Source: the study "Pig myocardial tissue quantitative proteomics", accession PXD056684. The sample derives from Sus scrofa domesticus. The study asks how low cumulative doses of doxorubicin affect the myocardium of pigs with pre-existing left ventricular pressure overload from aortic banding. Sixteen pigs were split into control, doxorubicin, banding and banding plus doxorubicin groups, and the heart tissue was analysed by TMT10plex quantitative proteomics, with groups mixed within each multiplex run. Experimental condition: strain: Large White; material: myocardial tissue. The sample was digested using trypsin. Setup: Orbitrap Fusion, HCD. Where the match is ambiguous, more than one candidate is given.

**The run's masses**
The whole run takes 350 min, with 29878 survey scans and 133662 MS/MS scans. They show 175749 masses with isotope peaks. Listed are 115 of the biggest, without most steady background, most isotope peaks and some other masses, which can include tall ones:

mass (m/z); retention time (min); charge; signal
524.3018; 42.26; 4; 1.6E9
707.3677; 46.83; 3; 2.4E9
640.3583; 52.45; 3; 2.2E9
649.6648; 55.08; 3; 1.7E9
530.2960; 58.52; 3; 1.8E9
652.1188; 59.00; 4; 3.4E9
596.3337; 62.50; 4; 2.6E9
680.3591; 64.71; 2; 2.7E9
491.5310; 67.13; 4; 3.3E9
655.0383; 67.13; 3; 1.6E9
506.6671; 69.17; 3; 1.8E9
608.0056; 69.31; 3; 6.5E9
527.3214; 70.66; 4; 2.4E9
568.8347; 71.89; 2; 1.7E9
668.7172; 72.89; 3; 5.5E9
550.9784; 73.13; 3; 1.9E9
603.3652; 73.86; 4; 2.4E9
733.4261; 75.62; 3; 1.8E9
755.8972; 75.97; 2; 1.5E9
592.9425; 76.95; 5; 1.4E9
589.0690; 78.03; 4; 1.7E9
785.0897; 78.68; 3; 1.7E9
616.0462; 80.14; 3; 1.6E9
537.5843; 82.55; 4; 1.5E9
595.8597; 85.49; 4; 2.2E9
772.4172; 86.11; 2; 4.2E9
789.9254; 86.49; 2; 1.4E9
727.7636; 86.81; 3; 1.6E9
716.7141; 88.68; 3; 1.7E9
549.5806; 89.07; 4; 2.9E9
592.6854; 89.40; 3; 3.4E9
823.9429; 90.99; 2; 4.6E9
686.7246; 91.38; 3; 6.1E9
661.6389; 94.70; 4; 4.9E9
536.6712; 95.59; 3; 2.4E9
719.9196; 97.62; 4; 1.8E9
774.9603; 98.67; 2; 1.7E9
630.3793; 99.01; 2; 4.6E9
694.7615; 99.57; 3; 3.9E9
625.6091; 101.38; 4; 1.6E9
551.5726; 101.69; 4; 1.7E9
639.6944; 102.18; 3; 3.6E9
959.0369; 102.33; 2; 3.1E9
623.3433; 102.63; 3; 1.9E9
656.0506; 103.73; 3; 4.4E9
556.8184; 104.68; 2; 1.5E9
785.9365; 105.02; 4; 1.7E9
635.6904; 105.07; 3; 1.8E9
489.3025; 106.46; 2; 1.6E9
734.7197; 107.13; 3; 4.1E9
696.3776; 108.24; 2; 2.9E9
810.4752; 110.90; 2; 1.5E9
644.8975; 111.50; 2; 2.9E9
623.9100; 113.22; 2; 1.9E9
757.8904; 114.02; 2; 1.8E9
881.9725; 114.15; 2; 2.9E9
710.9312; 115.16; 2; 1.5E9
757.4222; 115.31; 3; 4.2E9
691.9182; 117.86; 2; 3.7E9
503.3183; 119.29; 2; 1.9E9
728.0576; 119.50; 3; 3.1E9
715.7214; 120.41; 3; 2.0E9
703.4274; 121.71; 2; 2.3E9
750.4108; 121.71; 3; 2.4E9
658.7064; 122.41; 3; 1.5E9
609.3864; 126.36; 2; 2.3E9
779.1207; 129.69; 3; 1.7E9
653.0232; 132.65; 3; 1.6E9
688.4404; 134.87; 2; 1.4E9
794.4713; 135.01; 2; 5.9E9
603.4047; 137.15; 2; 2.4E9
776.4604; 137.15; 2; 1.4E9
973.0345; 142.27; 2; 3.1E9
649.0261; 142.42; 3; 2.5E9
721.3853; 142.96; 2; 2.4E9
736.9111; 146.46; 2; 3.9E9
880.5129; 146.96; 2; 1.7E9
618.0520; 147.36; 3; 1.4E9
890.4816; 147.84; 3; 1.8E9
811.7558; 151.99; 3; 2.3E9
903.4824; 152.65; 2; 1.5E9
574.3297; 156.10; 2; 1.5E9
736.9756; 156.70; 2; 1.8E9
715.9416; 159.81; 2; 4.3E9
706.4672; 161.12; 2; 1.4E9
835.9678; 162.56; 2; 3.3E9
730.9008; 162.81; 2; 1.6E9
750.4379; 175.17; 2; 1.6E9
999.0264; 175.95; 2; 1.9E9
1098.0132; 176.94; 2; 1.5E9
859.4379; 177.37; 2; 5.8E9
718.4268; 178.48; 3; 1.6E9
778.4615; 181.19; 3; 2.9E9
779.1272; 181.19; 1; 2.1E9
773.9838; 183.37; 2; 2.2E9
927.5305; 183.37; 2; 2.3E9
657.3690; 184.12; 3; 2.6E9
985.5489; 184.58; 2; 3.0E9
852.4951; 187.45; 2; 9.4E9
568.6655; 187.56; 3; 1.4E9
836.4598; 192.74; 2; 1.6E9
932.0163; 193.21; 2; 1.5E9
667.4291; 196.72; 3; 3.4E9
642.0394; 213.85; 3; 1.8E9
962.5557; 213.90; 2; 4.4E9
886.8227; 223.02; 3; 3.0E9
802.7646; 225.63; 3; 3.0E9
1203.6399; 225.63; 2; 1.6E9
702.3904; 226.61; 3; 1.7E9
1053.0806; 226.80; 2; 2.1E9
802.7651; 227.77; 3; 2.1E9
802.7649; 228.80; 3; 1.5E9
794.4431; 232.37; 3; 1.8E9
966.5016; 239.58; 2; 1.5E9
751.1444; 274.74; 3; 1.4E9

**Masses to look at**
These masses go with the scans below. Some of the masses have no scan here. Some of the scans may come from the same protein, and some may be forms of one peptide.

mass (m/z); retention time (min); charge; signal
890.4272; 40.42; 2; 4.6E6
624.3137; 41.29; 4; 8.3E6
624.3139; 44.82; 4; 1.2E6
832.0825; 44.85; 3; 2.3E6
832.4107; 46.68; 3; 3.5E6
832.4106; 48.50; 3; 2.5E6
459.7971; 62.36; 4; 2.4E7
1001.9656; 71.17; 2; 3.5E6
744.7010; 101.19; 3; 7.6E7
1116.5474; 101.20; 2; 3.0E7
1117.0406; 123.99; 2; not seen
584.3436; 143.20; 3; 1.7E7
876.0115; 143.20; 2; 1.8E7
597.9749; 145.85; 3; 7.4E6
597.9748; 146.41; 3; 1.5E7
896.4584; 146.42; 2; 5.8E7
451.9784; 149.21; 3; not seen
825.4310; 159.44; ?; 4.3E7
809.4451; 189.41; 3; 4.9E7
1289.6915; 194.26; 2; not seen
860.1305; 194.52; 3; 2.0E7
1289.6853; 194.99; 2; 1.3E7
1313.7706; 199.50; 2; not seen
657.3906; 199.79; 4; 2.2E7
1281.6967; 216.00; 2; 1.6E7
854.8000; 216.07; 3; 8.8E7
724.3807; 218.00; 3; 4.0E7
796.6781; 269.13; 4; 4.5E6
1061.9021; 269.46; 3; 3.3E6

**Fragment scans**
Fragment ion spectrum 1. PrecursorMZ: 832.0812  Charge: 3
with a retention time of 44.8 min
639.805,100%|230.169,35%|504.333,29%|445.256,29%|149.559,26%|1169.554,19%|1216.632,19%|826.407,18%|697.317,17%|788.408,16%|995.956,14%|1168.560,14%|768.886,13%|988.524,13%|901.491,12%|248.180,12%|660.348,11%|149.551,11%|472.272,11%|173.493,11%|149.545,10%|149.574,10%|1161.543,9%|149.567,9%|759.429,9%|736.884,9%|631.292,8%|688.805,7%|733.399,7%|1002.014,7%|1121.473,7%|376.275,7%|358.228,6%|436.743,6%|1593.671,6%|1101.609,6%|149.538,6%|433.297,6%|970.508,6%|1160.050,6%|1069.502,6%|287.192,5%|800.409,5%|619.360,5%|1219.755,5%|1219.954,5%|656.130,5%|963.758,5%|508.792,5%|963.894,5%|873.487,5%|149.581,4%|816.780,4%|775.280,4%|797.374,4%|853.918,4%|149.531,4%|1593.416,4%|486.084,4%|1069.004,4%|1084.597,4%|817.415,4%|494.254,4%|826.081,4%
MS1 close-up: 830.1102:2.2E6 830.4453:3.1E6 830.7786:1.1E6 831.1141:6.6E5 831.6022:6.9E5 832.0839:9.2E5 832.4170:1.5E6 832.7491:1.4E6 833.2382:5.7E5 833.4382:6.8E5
Proposed peptide: [TMT6plex]-GANSTQLSIDNC[Carbamidomethyl]DRNDAGK[TMT6plex], 0.99
Source protein: Titin (A0A8D1CN76)
Peak identities: {"230.169": "whole tag", "287.192": "b1", "358.228": "b2", "376.275": "y1", "433.297": "y2", "436.743": "y6-NH3²⁺", "445.256": "y6²⁺", "472.272": "b3", "494.254": "y7-NH3²⁺", "504.333": "y3", "619.360": "y4", "631.292": "y9-NH3²⁺", "639.805": "y9²⁺", "660.348": "b5", "688.805": "y10-NH3²⁺", "697.317": "y10²⁺", "733.399": "y5", "788.408": "b6", "797.374": "y12²⁺", "826.081": "precursor-H2O³⁺", "826.407": "precursor-NH3³⁺", "853.918": "y13²⁺", "901.491": "b7", "970.508": "b8-H2O", "988.524": "b8", "995.956": "b16²⁺", "1069.004": "y17²⁺", "1069.502": "y17²⁺ iso1", "1101.609": "b9", "1216.632": "b10"}

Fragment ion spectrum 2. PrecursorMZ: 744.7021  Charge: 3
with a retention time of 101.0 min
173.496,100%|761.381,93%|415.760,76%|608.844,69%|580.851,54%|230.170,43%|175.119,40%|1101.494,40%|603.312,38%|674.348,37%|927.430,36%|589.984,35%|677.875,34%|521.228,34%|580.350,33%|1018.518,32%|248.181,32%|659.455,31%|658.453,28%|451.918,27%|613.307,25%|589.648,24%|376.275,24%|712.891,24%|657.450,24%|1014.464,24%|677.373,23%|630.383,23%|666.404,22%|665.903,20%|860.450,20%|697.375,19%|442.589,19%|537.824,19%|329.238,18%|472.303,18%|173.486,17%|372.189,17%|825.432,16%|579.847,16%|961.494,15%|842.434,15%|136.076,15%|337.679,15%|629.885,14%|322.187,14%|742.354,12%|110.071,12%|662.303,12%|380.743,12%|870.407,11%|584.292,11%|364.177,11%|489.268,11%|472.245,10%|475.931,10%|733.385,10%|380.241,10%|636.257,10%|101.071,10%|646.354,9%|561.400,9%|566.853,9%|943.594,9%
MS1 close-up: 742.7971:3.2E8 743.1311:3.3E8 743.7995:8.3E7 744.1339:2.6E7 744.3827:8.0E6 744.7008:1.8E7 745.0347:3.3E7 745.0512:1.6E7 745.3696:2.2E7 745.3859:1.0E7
Proposed peptide: [TMT6plex]-VC[Carbamidomethyl]NASVTGLSSGQEYQFR, 0.99
Source protein: Titin (A0A8D1CN76)
Peak identities: {"101.071": "Q immonium", "136.076": "Y immonium", "175.119": "y1", "230.170": "whole tag", "322.187": "y2", "329.238": "b1", "372.189": "NASV internal", "489.268": "b2", "603.312": "b3", "613.307": "y4", "646.354": "a4", "674.348": "b4", "733.385": "a5", "742.354": "y5", "761.381": "b5", "842.434": "b6-H2O", "860.450": "b6", "870.407": "y6", "927.430": "y7", "961.494": "b7", "1014.464": "y8", "1018.518": "b8", "1101.494": "y9"}

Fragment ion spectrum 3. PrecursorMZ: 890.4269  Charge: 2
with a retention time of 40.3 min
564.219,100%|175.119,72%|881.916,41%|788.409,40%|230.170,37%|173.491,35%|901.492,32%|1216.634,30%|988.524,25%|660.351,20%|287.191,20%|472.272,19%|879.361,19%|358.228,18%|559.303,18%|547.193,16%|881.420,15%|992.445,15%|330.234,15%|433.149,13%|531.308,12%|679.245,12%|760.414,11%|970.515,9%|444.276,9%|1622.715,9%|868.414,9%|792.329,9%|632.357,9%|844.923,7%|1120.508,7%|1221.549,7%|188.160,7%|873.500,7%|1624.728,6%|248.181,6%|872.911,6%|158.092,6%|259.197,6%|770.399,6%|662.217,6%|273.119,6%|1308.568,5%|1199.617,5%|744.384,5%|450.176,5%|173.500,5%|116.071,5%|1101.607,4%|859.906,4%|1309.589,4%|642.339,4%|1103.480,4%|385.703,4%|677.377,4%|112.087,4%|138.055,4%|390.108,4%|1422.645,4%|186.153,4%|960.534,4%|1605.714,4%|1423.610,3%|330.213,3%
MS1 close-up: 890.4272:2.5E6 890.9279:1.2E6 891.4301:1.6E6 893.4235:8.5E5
Relative to scan 1, this peptide measures about 714.38 Da lighter. Shared peaks include that scan's b2, b3, b5, b6, b7, b8, b9 and b10.
Proposed peptide: [TMT6plex]-GANSTQLSIDNC[Carbamidomethyl]DR, 0.99
Source protein: Titin (A0A8D1CN76)
Peak identities: {"112.087": "R-NH3 immonium", "158.092": "y1-NH3", "175.119": "y1", "230.170": "whole tag", "259.197": "a1", "273.119": "y2-NH3", "287.191": "b1", "330.234": "a2", "358.228": "b2", "390.108": "DNC[Carbamidomethyl] internal", "433.149": "y3-NH3", "444.276": "a3", "450.176": "y3", "472.272": "b3", "531.308": "a4", "547.193": "y4-NH3", "559.303": "b4", "564.219": "y4", "632.357": "a5", "642.339": "b5-H2O", "660.351": "b5", "662.217": "y5-NH3", "679.245": "y5", "760.414": "a6", "770.399": "b6-H2O", "788.409": "b6", "792.329": "y6", "873.500": "a7", "879.361": "y7", "881.420": "precursor-H2O²⁺", "881.916": "precursor-NH3²⁺", "901.492": "b7", "960.534": "a8", "970.515": "b8-H2O", "988.524": "b8", "992.445": "y8", "1101.607": "b9", "1103.480": "y9-NH3", "1120.508": "y9", "1199.617": "b10-NH3", "1216.634": "b10", "1221.549": "y10"}

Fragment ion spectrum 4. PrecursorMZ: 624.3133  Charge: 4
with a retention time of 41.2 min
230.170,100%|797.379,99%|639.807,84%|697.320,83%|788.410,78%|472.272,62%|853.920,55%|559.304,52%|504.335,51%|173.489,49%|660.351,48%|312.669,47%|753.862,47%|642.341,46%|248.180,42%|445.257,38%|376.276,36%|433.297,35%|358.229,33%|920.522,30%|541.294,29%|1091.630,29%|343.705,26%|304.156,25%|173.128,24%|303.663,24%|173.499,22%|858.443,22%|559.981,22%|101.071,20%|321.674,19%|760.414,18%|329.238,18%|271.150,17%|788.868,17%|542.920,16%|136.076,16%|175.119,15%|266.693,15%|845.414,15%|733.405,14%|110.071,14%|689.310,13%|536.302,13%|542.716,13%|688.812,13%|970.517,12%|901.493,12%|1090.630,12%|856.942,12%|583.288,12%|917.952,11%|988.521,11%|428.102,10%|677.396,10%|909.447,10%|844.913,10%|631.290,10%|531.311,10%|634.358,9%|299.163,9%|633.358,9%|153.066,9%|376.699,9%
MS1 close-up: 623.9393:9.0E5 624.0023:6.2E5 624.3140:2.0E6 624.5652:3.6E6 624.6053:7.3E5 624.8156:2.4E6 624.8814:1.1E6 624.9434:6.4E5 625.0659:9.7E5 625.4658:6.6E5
Same neutral mass as scan 1, in a different charge state, but 4 min earlier. Shared peaks include that scan's y2, y3, y5, y6²⁺, y9²⁺, y10²⁺, y12²⁺ and y13²⁺.
Proposed peptide: [TMT6plex]-GANSTQLSIDNC[Carbamidomethyl]DRNDAGK[TMT6plex], 0.99
Source protein: Titin (A0A8D1CN76)
Peak identities: {"101.071": "Q immonium", "230.170": "whole tag", "271.150": "RN internal", "358.229": "b2", "376.276": "y1", "433.297": "y2", "445.257": "y6²⁺", "472.272": "b3", "504.335": "y3", "531.311": "a4", "541.294": "b4-H2O", "559.304": "b4", "631.290": "y9-NH3²⁺", "639.807": "y9²⁺", "642.341": "b5-H2O", "660.351": "b5", "688.812": "y10-NH3²⁺", "689.310": "y10-NH3²⁺ iso1", "697.320": "y10²⁺", "733.405": "y5", "753.862": "y11²⁺", "760.414": "a6", "788.410": "b6", "788.868": "y12-NH3²⁺", "797.379": "y12²⁺", "844.913": "y13-H2O²⁺", "845.414": "y13-NH3²⁺", "853.920": "y13²⁺", "901.493": "b7", "917.952": "y14²⁺", "970.517": "b8-H2O", "988.521": "b8"}

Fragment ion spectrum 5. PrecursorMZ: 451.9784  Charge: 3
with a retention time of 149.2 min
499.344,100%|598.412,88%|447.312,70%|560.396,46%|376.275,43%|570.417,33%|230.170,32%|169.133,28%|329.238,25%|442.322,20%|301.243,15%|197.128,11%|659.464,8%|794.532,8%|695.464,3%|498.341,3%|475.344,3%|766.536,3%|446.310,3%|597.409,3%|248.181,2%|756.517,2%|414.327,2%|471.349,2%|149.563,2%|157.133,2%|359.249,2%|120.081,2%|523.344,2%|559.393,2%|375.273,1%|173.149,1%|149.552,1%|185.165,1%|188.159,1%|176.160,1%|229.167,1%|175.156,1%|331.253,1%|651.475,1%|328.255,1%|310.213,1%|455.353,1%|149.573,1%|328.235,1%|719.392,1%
Proposed peptide: [TMT6plex]-VLGVPVIAK[TMT6plex], 0.99
Source protein: Titin (A0A8D1CN76)
Peak identities: {"169.133": "VP-CO internal", "197.128": "VP internal", "230.170": "whole tag", "301.243": "a1", "310.213": "PVI internal", "329.238": "b1", "359.249": "y1-NH3", "376.275": "y1", "414.327": "a2", "442.322": "b2", "447.312": "y2", "471.349": "a3", "499.344": "b3", "560.396": "y3", "570.417": "a4", "598.412": "b4", "659.464": "y4", "695.464": "b5", "756.517": "y5", "766.536": "a6", "794.532": "b6"}

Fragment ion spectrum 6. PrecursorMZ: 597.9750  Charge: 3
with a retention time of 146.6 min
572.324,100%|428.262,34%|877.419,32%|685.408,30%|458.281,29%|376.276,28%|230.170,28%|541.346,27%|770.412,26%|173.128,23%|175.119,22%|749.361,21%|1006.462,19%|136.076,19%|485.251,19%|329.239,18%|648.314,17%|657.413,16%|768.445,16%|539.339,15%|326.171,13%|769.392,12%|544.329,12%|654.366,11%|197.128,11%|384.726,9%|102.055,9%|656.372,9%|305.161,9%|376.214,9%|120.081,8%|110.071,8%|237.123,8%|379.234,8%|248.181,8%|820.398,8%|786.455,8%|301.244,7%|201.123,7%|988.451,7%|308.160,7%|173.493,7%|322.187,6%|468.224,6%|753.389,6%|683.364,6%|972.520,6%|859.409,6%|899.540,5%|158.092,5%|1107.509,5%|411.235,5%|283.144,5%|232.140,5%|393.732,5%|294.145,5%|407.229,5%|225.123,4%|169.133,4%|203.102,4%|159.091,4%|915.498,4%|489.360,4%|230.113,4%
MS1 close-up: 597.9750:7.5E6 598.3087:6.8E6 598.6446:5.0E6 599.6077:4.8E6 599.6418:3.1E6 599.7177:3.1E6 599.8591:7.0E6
Proposed peptide: [TMT6plex]-VENLTEGATYYFR, 0.99
Source protein: Titin (A0A8D1CN76)
Peak identities: {"102.055": "E immonium", "120.081": "F immonium", "136.076": "Y immonium", "158.092": "y1-NH3", "175.119": "y1", "230.113": "GAT internal", "230.170": "whole tag", "301.244": "a1", "305.161": "y2-NH3", "322.187": "y2", "329.239": "b1", "458.281": "b2", "468.224": "y3-NH3", "485.251": "y3", "544.329": "a3", "572.324": "b3", "648.314": "y4", "657.413": "a4", "685.408": "b4", "749.361": "y5", "768.445": "b5-H2O", "786.455": "b5", "820.398": "y6", "859.409": "y7-H2O", "877.419": "y7", "915.498": "b6", "972.520": "b7", "988.451": "y8-H2O", "1006.462": "y8", "1107.509": "y9"}

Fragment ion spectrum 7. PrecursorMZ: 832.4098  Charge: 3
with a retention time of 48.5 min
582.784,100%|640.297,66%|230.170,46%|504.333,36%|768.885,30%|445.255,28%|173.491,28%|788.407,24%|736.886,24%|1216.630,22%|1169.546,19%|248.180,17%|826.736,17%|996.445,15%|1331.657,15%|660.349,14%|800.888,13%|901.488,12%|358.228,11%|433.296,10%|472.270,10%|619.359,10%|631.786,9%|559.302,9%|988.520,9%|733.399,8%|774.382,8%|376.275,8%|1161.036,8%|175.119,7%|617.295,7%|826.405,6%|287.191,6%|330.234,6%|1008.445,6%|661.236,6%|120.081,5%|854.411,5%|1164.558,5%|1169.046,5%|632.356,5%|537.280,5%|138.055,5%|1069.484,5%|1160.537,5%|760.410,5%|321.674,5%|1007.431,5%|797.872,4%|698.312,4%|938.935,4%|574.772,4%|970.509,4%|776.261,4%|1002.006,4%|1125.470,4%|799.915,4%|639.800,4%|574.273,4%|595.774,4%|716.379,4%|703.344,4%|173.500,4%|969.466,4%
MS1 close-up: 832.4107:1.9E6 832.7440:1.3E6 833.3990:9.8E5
Against scan 4, this peptide measures about 0.98 Da heavier. Recurring here: that scan's b6, b7, b8, y1, y2, y3, y5 and y6²⁺. Shifted by that mass, divided by the ion's charge: scan 4's y9²⁺ to 640.297, y12²⁺ to 797.872, y13²⁺ to 854.411.
Proposed peptide: [TMT6plex]-GANSTQLSIDN[Deamidated]C[Carbamidomethyl]DRNDAGK[TMT6plex], 0.99
Source protein: Titin (A0A8D1CN76)
Peak identities: {"230.170": "whole tag", "287.191": "b1", "330.234": "a2", "358.228": "b2", "376.275": "y1", "433.296": "y2", "445.255": "y6²⁺", "472.270": "b3", "504.333": "y3", "559.302": "b4", "574.273": "y8-NH3²⁺", "574.772": "y8-NH3²⁺ iso1", "582.784": "y8²⁺", "619.359": "y4", "631.786": "y9-NH3²⁺", "632.356": "a5", "640.297": "y9²⁺", "660.349": "b5", "716.379": "y5-NH3", "733.399": "y5", "760.410": "a6", "788.407": "b6", "797.872": "y12²⁺", "826.405": "precursor-H2O³⁺", "826.736": "precursor-NH3³⁺", "854.411": "y13²⁺", "901.488": "b7", "938.935": "b15²⁺", "970.509": "b8-H2O", "988.520": "b8", "996.445": "b16²⁺", "1164.558": "y8", "1216.630": "b10", "1331.657": "b11"}

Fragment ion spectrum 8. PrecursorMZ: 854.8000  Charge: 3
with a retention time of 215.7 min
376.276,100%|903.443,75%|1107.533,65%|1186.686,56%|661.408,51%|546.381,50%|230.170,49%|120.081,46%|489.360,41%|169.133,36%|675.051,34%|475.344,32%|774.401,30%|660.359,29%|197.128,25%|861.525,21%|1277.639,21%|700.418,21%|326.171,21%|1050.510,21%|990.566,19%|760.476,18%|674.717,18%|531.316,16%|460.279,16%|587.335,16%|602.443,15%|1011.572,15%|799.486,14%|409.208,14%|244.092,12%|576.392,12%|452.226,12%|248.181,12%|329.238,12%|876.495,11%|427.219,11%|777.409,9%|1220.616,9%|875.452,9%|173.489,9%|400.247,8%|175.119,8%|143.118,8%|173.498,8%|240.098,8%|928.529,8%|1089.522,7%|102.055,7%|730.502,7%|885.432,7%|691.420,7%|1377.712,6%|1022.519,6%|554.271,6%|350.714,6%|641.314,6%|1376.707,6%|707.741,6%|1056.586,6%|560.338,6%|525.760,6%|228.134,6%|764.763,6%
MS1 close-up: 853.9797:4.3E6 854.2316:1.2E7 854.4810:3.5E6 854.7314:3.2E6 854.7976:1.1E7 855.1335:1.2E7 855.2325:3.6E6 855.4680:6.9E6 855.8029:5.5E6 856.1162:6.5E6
Proposed peptide: [TMT6plex]-VMAENEFGIGVPVETVDAVK[TMT6plex], 0.99
Source protein: Titin (A0A8D1CN76)
Peak identities: {"102.055": "E immonium", "120.081": "F immonium", "169.133": "VP-CO internal", "197.128": "VP internal", "228.134": "GIG internal", "230.170": "whole tag", "244.092": "EN internal", "326.171": "PVE internal", "329.238": "b1", "376.276": "y1", "427.219": "PVET internal", "460.279": "b2", "475.344": "y2", "531.316": "b3", "546.381": "y3", "641.314": "PVETVD internal", "660.359": "b4", "661.408": "y4", "760.476": "y5", "774.401": "b5", "861.525": "y6", "875.452": "a6", "885.432": "b6-H2O", "903.443": "b6", "990.566": "y7", "1022.519": "a7", "1050.510": "b7", "1089.522": "b8-H2O", "1107.533": "b8", "1186.686": "y9", "1220.616": "b9", "1277.639": "b10", "1376.707": "b11", "1377.712": "b11 iso1"}
Probably co-isolated: [TMT6plex]-SAQALVEQMVNEGVNADSIK[TMT6plex] (3+), giving y2 489.360, y3 576.392, b4 587.335, y4 691.420, b5 700.418, b6 799.486, y6 876.495, b7 928.529, b8 1056.586

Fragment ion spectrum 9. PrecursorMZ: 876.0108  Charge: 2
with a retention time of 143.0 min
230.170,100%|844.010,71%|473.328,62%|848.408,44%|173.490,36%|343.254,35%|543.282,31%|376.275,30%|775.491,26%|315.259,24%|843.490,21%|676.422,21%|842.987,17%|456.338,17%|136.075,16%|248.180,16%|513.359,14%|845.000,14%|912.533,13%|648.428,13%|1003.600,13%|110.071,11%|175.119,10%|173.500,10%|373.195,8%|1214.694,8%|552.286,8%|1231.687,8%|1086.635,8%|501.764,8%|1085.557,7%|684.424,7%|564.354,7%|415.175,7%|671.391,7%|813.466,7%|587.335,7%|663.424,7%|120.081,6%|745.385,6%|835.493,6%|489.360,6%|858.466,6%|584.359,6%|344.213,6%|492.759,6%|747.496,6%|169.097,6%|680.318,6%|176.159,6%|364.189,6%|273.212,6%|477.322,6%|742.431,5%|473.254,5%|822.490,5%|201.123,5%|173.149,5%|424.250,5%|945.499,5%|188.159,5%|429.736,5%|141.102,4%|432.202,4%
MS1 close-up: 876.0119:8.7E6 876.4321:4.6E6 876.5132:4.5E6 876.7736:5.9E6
Proposed peptide: [TMT6plex]-ILGYVVEM[Oxidation]QPK[TMT6plex], 0.99
Source protein: Titin (A0A8D1CN76)
Peak identities: {"136.075": "Y immonium", "230.170": "whole tag", "315.259": "a1", "343.254": "b1", "376.275": "y1", "456.338": "b2", "473.328": "y2", "513.359": "b3", "584.359": "y3-NH3", "648.428": "a4", "676.422": "b4", "684.424": "y4-CH4SO", "747.496": "a5", "775.491": "b5", "813.466": "y5-CH4SO", "844.010": "precursor-CH4SO²⁺", "912.533": "y6-CH4SO", "1003.600": "b7", "1086.635": "b8-CH4SO", "1214.694": "b9-CH4SO", "1231.687": "y9-CH4SO"}

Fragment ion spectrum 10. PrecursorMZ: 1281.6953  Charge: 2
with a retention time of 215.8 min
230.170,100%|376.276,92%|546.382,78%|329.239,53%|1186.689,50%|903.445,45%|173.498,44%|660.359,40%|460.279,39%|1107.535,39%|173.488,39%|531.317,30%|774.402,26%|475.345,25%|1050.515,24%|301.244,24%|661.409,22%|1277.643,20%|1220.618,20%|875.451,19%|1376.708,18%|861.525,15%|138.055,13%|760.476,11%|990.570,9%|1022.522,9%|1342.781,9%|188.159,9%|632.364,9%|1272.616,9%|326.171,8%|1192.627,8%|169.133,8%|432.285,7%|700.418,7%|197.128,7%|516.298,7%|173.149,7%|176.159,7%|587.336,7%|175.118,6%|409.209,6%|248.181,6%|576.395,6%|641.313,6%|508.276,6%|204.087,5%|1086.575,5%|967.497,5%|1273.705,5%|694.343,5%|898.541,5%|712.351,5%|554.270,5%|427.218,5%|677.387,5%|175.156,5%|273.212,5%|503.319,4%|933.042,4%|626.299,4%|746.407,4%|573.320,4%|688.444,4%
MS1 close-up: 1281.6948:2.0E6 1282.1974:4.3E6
Same neutral mass as scan 8, at another charge and at about the same time. The peaks in common include scan 8's y1, y2, y3, y4, y5, y6, y7 and y9.
Proposed peptide: [TMT6plex]-VMAENEFGIGVPVETVDAVK[TMT6plex], 0.99
Source protein: Titin (A0A8D1CN76)
Peak identities: {"169.133": "VP-CO internal", "197.128": "VP internal", "230.170": "whole tag", "301.244": "a1", "326.171": "PVE internal", "329.239": "b1", "376.276": "y1", "427.218": "PVET internal", "432.285": "a2", "460.279": "b2", "475.345": "y2", "503.319": "a3", "531.317": "b3", "546.382": "y3", "632.364": "a4", "641.313": "PVETVD internal", "660.359": "b4", "661.409": "y4", "746.407": "a5", "760.476": "y5", "774.402": "b5", "861.525": "y6", "875.451": "a6", "903.445": "b6", "990.570": "y7", "1022.522": "a7", "1050.515": "b7", "1107.535": "b8", "1186.689": "y9", "1192.627": "a9", "1220.618": "b9", "1277.643": "b10", "1342.781": "y11", "1376.708": "b11"}

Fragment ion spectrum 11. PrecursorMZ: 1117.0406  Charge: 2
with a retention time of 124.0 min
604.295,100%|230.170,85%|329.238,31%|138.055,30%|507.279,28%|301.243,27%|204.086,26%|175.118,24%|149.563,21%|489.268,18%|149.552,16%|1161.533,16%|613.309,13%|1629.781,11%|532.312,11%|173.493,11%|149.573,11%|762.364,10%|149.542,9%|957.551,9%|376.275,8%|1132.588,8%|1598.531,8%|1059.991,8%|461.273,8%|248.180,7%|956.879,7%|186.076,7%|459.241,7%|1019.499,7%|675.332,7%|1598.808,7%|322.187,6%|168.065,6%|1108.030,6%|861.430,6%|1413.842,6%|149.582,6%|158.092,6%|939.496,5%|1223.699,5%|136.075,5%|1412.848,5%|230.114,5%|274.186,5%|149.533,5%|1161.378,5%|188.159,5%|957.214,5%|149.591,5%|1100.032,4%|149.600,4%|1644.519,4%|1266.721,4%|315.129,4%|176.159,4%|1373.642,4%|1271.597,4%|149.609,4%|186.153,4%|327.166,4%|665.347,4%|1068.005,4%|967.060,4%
Against scan 2, this peptide measures about 0.98 Da heavier. Recurring here: that scan's b1, b2, y1, y2 and y4. Moved by the same mass: that scan's b3 to 604.295, b4 to 675.332, b5 to 762.364, b6 to 861.430, b8 to 1019.499.
Proposed peptide: [TMT6plex]-VC[Carbamidomethyl]N[Deamidated]ASVTGLSSGQEYQFR, 0.99
Source protein: Titin (A0A8D1CN76)
Peak identities: {"136.075": "Y immonium", "158.092": "y1-NH3", "175.118": "y1", "230.170": "whole tag", "301.243": "a1", "315.129": "GQE internal", "322.187": "y2", "329.238": "b1", "461.273": "a2", "489.268": "b2", "604.295": "b3", "613.309": "y4", "675.332": "b4", "762.364": "b5", "861.430": "b6", "1019.499": "b8", "1108.030": "precursor-H2O²⁺", "1132.588": "b9", "1271.597": "y11", "1629.781": "y15"}

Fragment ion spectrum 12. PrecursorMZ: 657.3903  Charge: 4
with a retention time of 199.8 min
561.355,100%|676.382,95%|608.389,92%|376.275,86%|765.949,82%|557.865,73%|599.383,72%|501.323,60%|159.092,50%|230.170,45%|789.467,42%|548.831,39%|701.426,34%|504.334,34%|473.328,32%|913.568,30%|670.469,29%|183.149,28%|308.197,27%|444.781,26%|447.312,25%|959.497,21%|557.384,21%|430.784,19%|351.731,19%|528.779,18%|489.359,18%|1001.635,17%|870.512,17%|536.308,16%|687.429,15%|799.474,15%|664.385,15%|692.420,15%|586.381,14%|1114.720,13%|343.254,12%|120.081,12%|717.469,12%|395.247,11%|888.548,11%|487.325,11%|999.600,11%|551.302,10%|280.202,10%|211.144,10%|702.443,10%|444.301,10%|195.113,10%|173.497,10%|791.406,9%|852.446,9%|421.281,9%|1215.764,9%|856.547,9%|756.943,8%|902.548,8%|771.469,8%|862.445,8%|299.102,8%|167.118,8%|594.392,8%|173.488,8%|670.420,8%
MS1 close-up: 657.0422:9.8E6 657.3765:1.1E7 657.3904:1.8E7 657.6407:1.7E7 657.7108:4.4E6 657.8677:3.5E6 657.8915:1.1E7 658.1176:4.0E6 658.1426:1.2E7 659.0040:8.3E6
Proposed peptide: [TMT6plex]-K[TMT6plex]DSVLLTWEPPIIDGGAK[TMT6plex], 0.99
Source protein: Titin (A0A8D1CN76)
Peak identities: {"159.092": "W immonium", "167.118": "PP-CO internal", "183.149": "PI-CO internal", "195.113": "PP internal", "211.144": "PI internal", "230.170": "whole tag", "308.197": "PPI internal", "351.731": "b2²⁺", "376.275": "y1", "395.247": "b3²⁺", "421.281": "PPII internal", "444.781": "b4²⁺", "447.312": "y2", "501.323": "b5²⁺", "504.334": "y3", "536.308": "PPIID internal", "548.831": "y9²⁺", "557.865": "b6²⁺", "561.355": "y4", "599.383": "b7-H2O²⁺", "608.389": "b7²⁺", "676.382": "y5", "692.420": "b8-H2O²⁺", "701.426": "b8²⁺", "756.943": "b9-H2O²⁺", "765.949": "b9²⁺", "771.469": "b3-H2O", "789.467": "y6", "888.548": "b4", "902.548": "y7", "999.600": "y8", "1001.635": "b5", "1114.720": "b6", "1215.764": "b7"}

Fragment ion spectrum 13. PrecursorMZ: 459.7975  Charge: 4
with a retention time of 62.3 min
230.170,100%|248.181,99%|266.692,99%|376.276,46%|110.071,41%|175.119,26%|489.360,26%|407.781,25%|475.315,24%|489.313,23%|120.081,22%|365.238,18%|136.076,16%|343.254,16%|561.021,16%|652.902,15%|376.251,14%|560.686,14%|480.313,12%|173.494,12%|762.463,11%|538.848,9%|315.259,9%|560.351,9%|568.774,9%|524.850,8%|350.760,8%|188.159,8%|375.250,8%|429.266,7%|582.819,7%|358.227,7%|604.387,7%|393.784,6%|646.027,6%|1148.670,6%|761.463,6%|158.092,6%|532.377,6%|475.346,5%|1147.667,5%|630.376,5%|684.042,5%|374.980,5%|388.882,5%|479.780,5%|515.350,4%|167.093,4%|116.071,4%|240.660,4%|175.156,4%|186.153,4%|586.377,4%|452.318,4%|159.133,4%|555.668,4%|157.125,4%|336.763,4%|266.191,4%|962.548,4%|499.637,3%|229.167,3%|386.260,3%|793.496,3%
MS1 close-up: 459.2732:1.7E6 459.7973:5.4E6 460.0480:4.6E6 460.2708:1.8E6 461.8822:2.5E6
Proposed peptide: [TMT6plex]-IK[TMT6plex]NYVIDK[TMT6plex]R, 0.99
Source protein: Titin (A0A8D1CN76)
Peak identities: {"136.076": "Y immonium", "158.092": "y1-NH3", "175.119": "y1", "230.170": "whole tag", "266.692": "y2²⁺", "315.259": "a1", "343.254": "b1", "350.760": "b2²⁺", "407.781": "b3²⁺", "489.313": "b4²⁺", "515.350": "y2-NH3", "532.377": "y2", "538.848": "b5²⁺", "586.377": "IDK[TMT6plex] internal", "630.376": "y3-NH3", "652.902": "b7²⁺"}

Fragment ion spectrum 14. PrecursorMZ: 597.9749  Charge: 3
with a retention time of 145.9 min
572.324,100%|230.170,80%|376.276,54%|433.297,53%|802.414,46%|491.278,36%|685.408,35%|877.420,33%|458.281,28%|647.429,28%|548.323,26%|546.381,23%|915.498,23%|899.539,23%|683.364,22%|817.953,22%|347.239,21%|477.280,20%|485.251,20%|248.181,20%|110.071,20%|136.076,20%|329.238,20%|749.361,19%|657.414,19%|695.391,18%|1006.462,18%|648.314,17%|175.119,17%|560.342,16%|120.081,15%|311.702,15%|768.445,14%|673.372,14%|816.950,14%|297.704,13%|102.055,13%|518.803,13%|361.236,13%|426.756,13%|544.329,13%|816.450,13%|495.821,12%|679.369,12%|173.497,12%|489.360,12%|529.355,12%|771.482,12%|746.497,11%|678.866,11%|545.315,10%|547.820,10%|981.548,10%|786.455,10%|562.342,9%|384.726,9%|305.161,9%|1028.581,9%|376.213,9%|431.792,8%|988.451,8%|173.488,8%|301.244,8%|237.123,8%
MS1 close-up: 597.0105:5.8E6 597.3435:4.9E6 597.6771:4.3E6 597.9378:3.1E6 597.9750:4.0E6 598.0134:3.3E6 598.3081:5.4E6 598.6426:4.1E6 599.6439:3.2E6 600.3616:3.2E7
The same precursor as scan 6. Shared peaks include scan 6's b5, b6, y1, y3, y4, y5, y7 and y8.
Proposed peptide: [TMT6plex]-VENLTEGATYYFR, 0.99
Source protein: Titin (A0A8D1CN76)
Peak identities: {"102.055": "E immonium", "120.081": "F immonium", "136.076": "Y immonium", "175.119": "y1", "230.170": "whole tag", "301.244": "a1", "305.161": "y2-NH3", "329.238": "b1", "458.281": "b2", "485.251": "y3", "544.329": "a3", "572.324": "b3", "648.314": "y4", "657.414": "a4", "685.408": "b4", "749.361": "y5", "768.445": "b5-H2O", "786.455": "b5", "877.420": "y7", "915.498": "b6", "988.451": "y8-H2O", "1006.462": "y8"}

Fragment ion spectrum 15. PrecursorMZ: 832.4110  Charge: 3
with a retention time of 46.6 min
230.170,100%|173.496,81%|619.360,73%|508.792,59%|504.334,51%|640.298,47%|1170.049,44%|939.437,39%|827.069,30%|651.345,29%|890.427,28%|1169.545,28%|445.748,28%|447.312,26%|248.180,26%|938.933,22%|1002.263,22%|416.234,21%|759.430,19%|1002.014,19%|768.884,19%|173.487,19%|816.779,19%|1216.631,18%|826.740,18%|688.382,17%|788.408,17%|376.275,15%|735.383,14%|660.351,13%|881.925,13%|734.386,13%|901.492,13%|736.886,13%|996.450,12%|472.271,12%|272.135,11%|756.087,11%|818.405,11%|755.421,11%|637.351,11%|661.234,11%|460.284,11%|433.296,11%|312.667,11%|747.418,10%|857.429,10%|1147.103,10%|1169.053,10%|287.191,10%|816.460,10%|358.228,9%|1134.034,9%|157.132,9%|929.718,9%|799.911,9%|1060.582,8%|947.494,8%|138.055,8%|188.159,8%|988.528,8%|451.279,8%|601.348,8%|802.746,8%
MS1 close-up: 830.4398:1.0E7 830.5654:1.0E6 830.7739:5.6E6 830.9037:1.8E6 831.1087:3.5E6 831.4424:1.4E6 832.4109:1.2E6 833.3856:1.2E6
Same precursor as scan 7, but 2 min earlier. A modification may sit on another residue here, which would move the fragments between the two sites. Shared peaks include that scan's b10, b15²⁺, b16²⁺, y1, y2, y3, y4 and y9²⁺.
Proposed peptide: [TMT6plex]-GANSTQLSIDNC[Carbamidomethyl]DRN[Deamidated]DAGK[TMT6plex], 0.90
Source protein: Titin (A0A8D1CN76)
Peak identities: {"230.170": "whole tag", "287.191": "b1", "358.228": "b2", "376.275": "y1", "433.296": "y2", "445.748": "y6²⁺", "472.271": "b3", "504.334": "y3", "601.348": "y4-H2O", "619.360": "y4", "640.298": "y9²⁺", "660.351": "b5", "734.386": "y5", "788.408": "b6", "826.740": "precursor-NH3³⁺", "827.069": "precursor-NH3³⁺ iso1", "901.492": "b7", "938.933": "b15²⁺", "939.437": "b15²⁺ iso1", "988.528": "b8", "996.450": "b16²⁺", "1216.631": "b10"}

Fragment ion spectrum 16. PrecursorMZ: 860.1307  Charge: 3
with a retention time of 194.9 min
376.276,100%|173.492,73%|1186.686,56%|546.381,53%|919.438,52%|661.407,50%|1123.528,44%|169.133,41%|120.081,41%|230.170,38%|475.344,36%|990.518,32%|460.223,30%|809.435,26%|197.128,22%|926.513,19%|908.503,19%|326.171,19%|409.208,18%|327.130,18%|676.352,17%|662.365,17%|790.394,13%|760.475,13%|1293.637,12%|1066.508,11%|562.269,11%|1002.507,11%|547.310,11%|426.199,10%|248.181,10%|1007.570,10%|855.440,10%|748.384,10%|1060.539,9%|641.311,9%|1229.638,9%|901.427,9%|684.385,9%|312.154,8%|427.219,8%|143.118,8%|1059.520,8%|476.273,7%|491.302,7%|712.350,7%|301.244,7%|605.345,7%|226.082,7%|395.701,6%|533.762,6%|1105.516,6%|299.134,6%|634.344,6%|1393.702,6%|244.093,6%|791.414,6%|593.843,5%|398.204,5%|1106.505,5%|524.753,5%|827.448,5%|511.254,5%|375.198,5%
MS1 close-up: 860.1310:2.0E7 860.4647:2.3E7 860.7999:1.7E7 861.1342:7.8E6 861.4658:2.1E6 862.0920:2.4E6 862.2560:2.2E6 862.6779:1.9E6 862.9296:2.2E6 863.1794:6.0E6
Compared with scan 8, the neutral mass is about 15.99 Da heavier. Recurring here: scan 8's y1, y2, y3, y4, y5 and y9. Moved by the same mass: that scan's b2 to 476.273, b3 to 547.310, b4 to 676.352, b5 to 790.394, b6 to 919.438.
Proposed peptide: [TMT6plex]-VM[Oxidation]AENEFGIGVPVETVDAVK[TMT6plex], 0.99
Source protein: Titin (A0A8D1CN76)
Peak identities: {"120.081": "F immonium", "169.133": "VP-CO internal", "197.128": "VP internal", "226.082": "EN-H2O internal", "230.170": "whole tag", "244.093": "EN internal", "301.244": "a1", "326.171": "PVE internal", "376.276": "y1", "427.219": "PVET internal", "475.344": "y2", "476.273": "b2", "546.381": "y3", "547.310": "b3", "593.843": "y9²⁺", "641.311": "PVETVD internal", "661.407": "y4", "676.352": "b4", "760.475": "y5", "790.394": "b5", "855.440": "b6-CH4SO", "901.427": "b6-H2O", "919.438": "b6", "1002.507": "b7-CH4SO", "1066.508": "b7", "1105.516": "b8-H2O", "1106.505": "b8-NH3", "1123.528": "b8", "1186.686": "y9", "1229.638": "b10-CH4SO", "1293.637": "b10"}

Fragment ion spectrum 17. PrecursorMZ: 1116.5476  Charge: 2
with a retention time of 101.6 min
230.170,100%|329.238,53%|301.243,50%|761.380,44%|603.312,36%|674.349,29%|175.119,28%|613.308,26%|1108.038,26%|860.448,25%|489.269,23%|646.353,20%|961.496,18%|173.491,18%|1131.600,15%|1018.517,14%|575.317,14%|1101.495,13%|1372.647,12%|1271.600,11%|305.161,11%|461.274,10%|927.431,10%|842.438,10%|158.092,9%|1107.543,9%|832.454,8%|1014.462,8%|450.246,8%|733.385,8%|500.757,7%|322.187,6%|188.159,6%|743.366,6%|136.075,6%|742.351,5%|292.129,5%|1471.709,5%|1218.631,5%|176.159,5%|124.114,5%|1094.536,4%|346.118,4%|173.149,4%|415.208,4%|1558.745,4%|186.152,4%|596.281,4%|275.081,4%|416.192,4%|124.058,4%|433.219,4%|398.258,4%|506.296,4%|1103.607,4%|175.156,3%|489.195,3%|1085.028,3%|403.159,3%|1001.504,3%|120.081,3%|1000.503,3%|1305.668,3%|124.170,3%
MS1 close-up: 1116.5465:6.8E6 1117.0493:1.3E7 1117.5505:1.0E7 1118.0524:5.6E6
The same neutral mass as scan 2, in a different charge state. Shared peaks include that scan's b8, y1, y2, y4, y5, y7, y8 and y9.
Proposed peptide: [TMT6plex]-VC[Carbamidomethyl]NASVTGLSSGQEYQFR, 0.99
Source protein: Titin (A0A8D1CN76)
Peak identities: {"120.081": "F immonium", "136.075": "Y immonium", "158.092": "y1-NH3", "175.119": "y1", "230.170": "whole tag", "275.081": "C[Carbamidomethyl]N internal", "292.129": "YQ internal", "301.243": "a1", "305.161": "y2-NH3", "322.187": "y2", "329.238": "b1", "346.118": "C[Carbamidomethyl]NA internal", "433.219": "y3-NH3", "450.246": "y3", "461.274": "a2", "489.269": "b2", "575.317": "a3", "596.281": "y4-NH3", "603.312": "b3", "613.308": "y4", "646.353": "a4", "674.349": "b4", "733.385": "a5", "742.351": "y5", "743.366": "b5-H2O", "761.380": "b5", "832.454": "a6", "842.438": "b6-H2O", "860.448": "b6", "927.431": "y7", "961.496": "b7", "1000.503": "b8-H2O", "1001.504": "b8-H2O iso1", "1014.462": "y8", "1018.517": "b8", "1101.495": "y9", "1103.607": "a9", "1107.543": "precursor-H2O²⁺", "1108.038": "precursor-NH3²⁺", "1131.600": "b9", "1218.631": "b10", "1271.600": "y11", "1305.668": "b11", "1372.647": "y12", "1471.709": "y13", "1558.745": "y14"}

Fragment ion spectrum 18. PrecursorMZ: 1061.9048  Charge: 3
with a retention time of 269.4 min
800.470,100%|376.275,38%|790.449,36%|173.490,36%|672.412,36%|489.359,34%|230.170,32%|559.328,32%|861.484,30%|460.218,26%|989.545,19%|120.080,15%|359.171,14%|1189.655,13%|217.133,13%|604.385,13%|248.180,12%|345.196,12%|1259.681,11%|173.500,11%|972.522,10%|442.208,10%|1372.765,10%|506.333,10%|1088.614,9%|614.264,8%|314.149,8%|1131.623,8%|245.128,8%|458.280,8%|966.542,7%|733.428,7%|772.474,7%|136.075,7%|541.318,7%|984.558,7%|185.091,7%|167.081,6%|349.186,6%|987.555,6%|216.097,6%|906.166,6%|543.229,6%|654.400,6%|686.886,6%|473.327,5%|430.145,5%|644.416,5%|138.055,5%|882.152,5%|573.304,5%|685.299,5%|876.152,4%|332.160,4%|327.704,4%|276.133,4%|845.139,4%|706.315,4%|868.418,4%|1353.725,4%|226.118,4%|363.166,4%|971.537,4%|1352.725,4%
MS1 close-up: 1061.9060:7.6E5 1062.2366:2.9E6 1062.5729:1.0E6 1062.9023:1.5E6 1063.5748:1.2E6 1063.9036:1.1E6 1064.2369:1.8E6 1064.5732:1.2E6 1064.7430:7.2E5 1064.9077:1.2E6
Proposed peptide: [TMT6plex]-DLTIQPSFQLPFNTYTVQAGEDLK[TMT6plex], 0.99
Source protein: Titin (A0A8D1CN76)
Peak identities: {"120.080": "F immonium", "136.075": "Y immonium", "167.081": "PS-H2O internal", "185.091": "PS internal", "216.097": "NT internal", "217.133": "PF-CO internal", "226.118": "QP internal", "230.170": "whole tag", "245.128": "PF internal", "276.133": "FQ internal", "314.149": "PSF-H2O internal", "332.160": "PSF internal", "345.196": "b1", "359.171": "PFN internal", "363.166": "SFQ internal", "376.275": "y1", "458.280": "b2", "460.218": "QPSF internal", "489.359": "y2", "541.318": "b3-H2O", "559.328": "b3", "573.304": "PSFQL internal", "604.385": "y3", "644.416": "a4", "654.400": "b4-H2O", "672.412": "b4", "733.428": "y4", "772.474": "a5", "790.449": "y5", "800.470": "b5", "861.484": "y6", "966.542": "b7-H2O", "971.537": "y7-H2O", "972.522": "y7-NH3", "984.558": "b7", "989.545": "y7", "1088.614": "y8", "1131.623": "b8", "1189.655": "y9", "1259.681": "b9", "1352.725": "y10", "1353.725": "y10 iso1", "1372.765": "b10"}

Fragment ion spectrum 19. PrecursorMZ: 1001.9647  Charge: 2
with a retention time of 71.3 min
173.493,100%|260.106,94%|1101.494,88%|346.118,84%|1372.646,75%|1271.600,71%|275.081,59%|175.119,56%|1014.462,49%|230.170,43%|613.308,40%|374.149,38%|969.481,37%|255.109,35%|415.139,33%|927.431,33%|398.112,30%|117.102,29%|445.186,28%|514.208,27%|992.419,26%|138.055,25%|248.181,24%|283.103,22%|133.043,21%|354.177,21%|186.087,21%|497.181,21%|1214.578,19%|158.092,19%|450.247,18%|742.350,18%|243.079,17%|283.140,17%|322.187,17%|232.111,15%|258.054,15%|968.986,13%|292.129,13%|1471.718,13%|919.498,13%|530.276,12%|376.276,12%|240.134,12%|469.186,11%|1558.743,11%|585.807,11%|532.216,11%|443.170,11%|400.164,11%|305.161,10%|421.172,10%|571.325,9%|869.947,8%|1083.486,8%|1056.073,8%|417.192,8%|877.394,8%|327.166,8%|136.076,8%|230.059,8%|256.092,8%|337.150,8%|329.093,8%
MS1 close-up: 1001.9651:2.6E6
Relative to scan 17, the neutral mass is about 229.17 Da lighter. Shared peaks include that scan's y5, y7, y8, y9, y11, y12, y13 and y14. Shifted by that mass: that scan's b2 to 260.106, b3 to 374.149, b4 to 445.186, b5 to 532.216.
Proposed peptide: VC[Carbamidomethyl]NASVTGLSSGQEYQFR, 0.99
Source protein: Titin (A0A8D1CN76)
Peak identities: {"133.043": "C(cam) immonium", "136.076": "Y immonium", "158.092": "y1-NH3", "175.119": "y1", "186.087": "NA internal", "232.111": "a2", "260.106": "b2", "275.081": "C[Carbamidomethyl]N internal", "292.129": "YQ internal", "305.161": "y2-NH3", "322.187": "y2", "346.118": "C[Carbamidomethyl]NA internal", "374.149": "b3", "417.192": "a4", "421.172": "QEY internal", "445.186": "b4", "450.247": "y3", "514.208": "b5-H2O", "532.216": "b5", "613.308": "y4", "742.350": "y5", "927.431": "y7", "1014.462": "y8", "1083.486": "y9-H2O", "1101.494": "y9", "1214.578": "y10", "1271.600": "y11", "1372.646": "y12", "1471.718": "y13", "1558.743": "y14"}

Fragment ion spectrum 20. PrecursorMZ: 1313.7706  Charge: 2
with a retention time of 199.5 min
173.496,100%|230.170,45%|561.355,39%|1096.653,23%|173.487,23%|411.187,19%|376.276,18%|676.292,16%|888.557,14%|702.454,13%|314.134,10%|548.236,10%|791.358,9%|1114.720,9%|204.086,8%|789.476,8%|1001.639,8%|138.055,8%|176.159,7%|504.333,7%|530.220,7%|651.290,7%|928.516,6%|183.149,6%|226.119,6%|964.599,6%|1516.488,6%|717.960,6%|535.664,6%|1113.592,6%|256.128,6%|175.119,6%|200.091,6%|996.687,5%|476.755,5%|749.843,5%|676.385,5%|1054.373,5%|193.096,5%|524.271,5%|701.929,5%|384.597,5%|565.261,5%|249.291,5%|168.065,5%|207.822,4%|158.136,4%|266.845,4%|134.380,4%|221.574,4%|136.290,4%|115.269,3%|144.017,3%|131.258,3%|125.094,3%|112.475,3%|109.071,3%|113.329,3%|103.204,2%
The same neutral mass as scan 12, at another charge and at about the same time. The peaks in common include scan 12's b4, b5, b6, y1, y3, y4 and y5.
Proposed peptide: [TMT6plex]-K[TMT6plex]DSVLLTWEPPIIDGGAK[TMT6plex], 0.98
Source protein: Titin (A0A8D1CN76)
Peak identities: {"230.170": "whole tag", "376.276": "y1", "504.333": "y3", "561.355": "y4", "676.385": "y5", "702.454": "b2", "888.557": "b4", "1001.639": "b5", "1096.653": "y9", "1114.720": "b6"}

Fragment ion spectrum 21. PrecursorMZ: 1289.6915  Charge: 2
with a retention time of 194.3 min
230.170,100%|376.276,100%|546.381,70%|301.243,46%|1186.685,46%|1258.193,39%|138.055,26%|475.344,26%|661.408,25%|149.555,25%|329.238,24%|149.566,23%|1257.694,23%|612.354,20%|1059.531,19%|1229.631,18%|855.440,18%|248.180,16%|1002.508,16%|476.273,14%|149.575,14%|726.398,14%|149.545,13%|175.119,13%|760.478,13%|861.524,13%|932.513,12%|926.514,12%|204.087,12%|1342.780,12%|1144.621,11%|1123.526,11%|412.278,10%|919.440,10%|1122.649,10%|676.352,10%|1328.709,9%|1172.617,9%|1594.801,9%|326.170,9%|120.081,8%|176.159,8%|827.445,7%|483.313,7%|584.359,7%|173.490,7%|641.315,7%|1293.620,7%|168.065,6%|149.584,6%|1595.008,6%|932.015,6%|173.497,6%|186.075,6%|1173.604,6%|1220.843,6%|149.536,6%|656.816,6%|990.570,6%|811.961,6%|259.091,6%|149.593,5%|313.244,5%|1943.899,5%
Same neutral mass as scan 16, at another charge. The peaks in common include that scan's b8, b10, y1, y2, y3, y4, y5 and y9.
Proposed peptide: [TMT6plex]-VM[Oxidation]AENEFGIGVPVETVDAVK[TMT6plex], 0.99
Source protein: Titin (A0A8D1CN76)
Peak identities: {"120.081": "F immonium", "230.170": "whole tag", "301.243": "a1", "326.170": "PVE internal", "329.238": "b1", "376.276": "y1", "412.278": "b2-CH4SO", "475.344": "y2", "476.273": "b2", "483.313": "b3-CH4SO", "546.381": "y3", "612.354": "b4-CH4SO", "641.315": "PVETVD internal", "661.408": "y4", "676.352": "b4", "726.398": "b5-CH4SO", "760.478": "y5", "855.440": "b6-CH4SO", "861.524": "y6", "919.440": "b6", "990.570": "y7", "1002.508": "b7-CH4SO", "1059.531": "b8-CH4SO", "1123.526": "b8", "1172.617": "b9-CH4SO", "1186.685": "y9", "1229.631": "b10-CH4SO", "1257.694": "precursor-CH4SO²⁺", "1258.193": "precursor-CH4SO²⁺ iso1", "1293.620": "b10", "1328.709": "b11-CH4SO", "1342.780": "y11"}

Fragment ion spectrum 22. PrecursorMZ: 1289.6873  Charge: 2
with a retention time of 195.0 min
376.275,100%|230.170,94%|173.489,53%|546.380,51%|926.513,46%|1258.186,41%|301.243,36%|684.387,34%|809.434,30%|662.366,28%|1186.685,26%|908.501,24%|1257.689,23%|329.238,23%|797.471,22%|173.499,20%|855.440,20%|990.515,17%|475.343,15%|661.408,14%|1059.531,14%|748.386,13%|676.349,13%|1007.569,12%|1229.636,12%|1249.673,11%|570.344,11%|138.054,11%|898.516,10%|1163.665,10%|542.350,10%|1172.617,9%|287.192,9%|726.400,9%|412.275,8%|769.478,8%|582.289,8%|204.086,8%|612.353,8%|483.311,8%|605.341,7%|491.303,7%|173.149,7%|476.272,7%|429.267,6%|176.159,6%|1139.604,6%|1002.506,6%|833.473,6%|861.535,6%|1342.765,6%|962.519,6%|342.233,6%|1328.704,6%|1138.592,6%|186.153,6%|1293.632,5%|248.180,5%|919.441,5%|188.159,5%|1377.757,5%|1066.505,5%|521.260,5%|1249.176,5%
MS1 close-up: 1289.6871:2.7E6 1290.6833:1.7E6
The same precursor as scan 21. Recurring here: that scan's b6, b10, y1, y2, y3, y4, y9 and y11.
Proposed peptide: [TMT6plex]-VM[Oxidation]AENEFGIGVPVETVDAVK[TMT6plex], 0.90
Source protein: Titin (A0A8D1CN76)
Peak identities: {"230.170": "whole tag", "301.243": "a1", "329.238": "b1", "376.275": "y1", "412.275": "b2-CH4SO", "475.343": "y2", "476.272": "b2", "483.311": "b3-CH4SO", "546.380": "y3", "612.353": "b4-CH4SO", "661.408": "y4", "676.349": "b4", "726.400": "b5-CH4SO", "855.440": "b6-CH4SO", "919.441": "b6", "1002.506": "b7-CH4SO", "1059.531": "b8-CH4SO", "1066.505": "b7", "1172.617": "b9-CH4SO", "1186.685": "y9", "1229.636": "b10-CH4SO", "1257.689": "precursor-CH4SO²⁺", "1258.186": "precursor-CH4SO²⁺ iso1", "1293.632": "b10", "1328.704": "b11-CH4SO", "1342.765": "y11"}

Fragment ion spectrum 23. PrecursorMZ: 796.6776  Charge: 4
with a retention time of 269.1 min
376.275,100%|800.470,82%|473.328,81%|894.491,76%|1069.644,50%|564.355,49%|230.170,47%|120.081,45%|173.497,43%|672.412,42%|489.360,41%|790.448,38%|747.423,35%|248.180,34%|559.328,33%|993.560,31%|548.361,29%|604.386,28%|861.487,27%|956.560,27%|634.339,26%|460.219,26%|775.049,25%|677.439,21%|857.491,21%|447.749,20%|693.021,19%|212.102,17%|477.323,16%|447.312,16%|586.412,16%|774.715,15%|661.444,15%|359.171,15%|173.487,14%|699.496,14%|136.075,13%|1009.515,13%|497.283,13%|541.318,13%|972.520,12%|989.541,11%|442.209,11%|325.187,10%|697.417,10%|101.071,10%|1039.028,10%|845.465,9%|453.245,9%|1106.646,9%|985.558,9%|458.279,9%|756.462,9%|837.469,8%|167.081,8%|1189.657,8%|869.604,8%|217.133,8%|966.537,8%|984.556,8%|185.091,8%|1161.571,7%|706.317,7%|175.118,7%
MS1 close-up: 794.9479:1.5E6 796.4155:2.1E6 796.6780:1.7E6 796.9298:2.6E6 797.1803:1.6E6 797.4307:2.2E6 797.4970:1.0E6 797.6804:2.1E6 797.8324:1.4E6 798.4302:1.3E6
Same neutral mass as scan 18, at another charge and at about the same time. The peaks in common include scan 18's b7, y1, y2, y3, y5, y6, y7 and y9.
Proposed peptide: [TMT6plex]-DLTIQPSFQLPFNTYTVQAGEDLK[TMT6plex], 0.99
Source protein: Titin (A0A8D1CN76)
Peak identities: {"101.071": "Q immonium", "120.081": "F immonium", "136.075": "Y immonium", "230.170": "whole tag", "359.171": "PFN internal", "376.275": "y1", "458.279": "b2", "460.219": "QPSF internal", "489.360": "y2", "541.318": "b3-H2O", "559.328": "b3", "604.386": "y3", "672.412": "b4", "790.448": "y5", "800.470": "b5", "861.487": "y6", "956.560": "a7", "966.537": "b7-H2O", "972.520": "y7-NH3", "984.556": "b7", "985.558": "b7 iso1", "989.541": "y7", "1189.657": "y9"}

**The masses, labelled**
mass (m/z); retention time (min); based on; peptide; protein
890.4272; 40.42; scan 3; [TMT6plex]-GANSTQLSIDNC[Carbamidomethyl]DR; Titin (A0A8D1CN76)
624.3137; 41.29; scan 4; [TMT6plex]-GANSTQLSIDNC[Carbamidomethyl]DRNDAGK[TMT6plex]; Titin (A0A8D1CN76)
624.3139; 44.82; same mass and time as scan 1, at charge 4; [TMT6plex]-GANSTQLSIDNC[Carbamidomethyl]DRNDAGK[TMT6plex]; Titin (A0A8D1CN76)
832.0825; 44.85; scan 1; [TMT6plex]-GANSTQLSIDNC[Carbamidomethyl]DRNDAGK[TMT6plex]; Titin (A0A8D1CN76)
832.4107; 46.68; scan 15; [TMT6plex]-GANSTQLSIDNC[Carbamidomethyl]DRN[Deamidated]DAGK[TMT6plex]; Titin (A0A8D1CN76)
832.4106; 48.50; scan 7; [TMT6plex]-GANSTQLSIDN[Deamidated]C[Carbamidomethyl]DRNDAGK[TMT6plex]; Titin (A0A8D1CN76)
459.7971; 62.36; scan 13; [TMT6plex]-IK[TMT6plex]NYVIDK[TMT6plex]R; Titin (A0A8D1CN76)
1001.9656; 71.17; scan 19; VC[Carbamidomethyl]NASVTGLSSGQEYQFR; Titin (A0A8D1CN76)
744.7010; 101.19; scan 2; [TMT6plex]-VC[Carbamidomethyl]NASVTGLSSGQEYQFR; Titin (A0A8D1CN76)
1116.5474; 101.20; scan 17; [TMT6plex]-VC[Carbamidomethyl]NASVTGLSSGQEYQFR; Titin (A0A8D1CN76)
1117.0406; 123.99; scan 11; [TMT6plex]-VC[Carbamidomethyl]N[Deamidated]ASVTGLSSGQEYQFR; Titin (A0A8D1CN76)
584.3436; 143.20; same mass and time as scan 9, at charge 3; [TMT6plex]-ILGYVVEM[Oxidation]QPK[TMT6plex]; Titin (A0A8D1CN76)
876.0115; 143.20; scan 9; [TMT6plex]-ILGYVVEM[Oxidation]QPK[TMT6plex]; Titin (A0A8D1CN76)
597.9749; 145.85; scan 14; [TMT6plex]-VENLTEGATYYFR; Titin (A0A8D1CN76)
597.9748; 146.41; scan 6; [TMT6plex]-VENLTEGATYYFR; Titin (A0A8D1CN76)
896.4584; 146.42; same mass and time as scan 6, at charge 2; [TMT6plex]-VENLTEGATYYFR; Titin (A0A8D1CN76)
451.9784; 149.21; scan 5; [TMT6plex]-VLGVPVIAK[TMT6plex]; Titin (A0A8D1CN76)
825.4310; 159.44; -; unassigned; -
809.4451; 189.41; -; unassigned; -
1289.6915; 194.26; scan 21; [TMT6plex]-VM[Oxidation]AENEFGIGVPVETVDAVK[TMT6plex]; Titin (A0A8D1CN76)
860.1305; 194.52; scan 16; [TMT6plex]-VM[Oxidation]AENEFGIGVPVETVDAVK[TMT6plex]; Titin (A0A8D1CN76)
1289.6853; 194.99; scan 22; [TMT6plex]-VM[Oxidation]AENEFGIGVPVETVDAVK[TMT6plex]; Titin (A0A8D1CN76)
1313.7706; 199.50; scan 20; [TMT6plex]-K[TMT6plex]DSVLLTWEPPIIDGGAK[TMT6plex]; Titin (A0A8D1CN76)
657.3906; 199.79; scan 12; [TMT6plex]-K[TMT6plex]DSVLLTWEPPIIDGGAK[TMT6plex]; Titin (A0A8D1CN76)
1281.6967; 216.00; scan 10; [TMT6plex]-VMAENEFGIGVPVETVDAVK[TMT6plex]; Titin (A0A8D1CN76)
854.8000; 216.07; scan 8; [TMT6plex]-VMAENEFGIGVPVETVDAVK[TMT6plex]; Titin (A0A8D1CN76)
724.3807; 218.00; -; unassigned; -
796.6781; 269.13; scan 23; [TMT6plex]-DLTIQPSFQLPFNTYTVQAGEDLK[TMT6plex]; Titin (A0A8D1CN76)
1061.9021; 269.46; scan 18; [TMT6plex]-DLTIQPSFQLPFNTYTVQAGEDLK[TMT6plex]; Titin (A0A8D1CN76)

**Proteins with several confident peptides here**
- Scans 1, 2, 3, 4, 5, 6, 7, 8, 9, 10, 11, 12, 13, 14, 15, 16, 17, 18, 19, 20, 21, 22 and 23: 10 peptides of Titin (A0A8D1CN76). These scans cover residues 17671-17689, 17726-17752, 17773-17805, 17841-17851, 17864-17881 and 17895-17927 of its 27023 residues.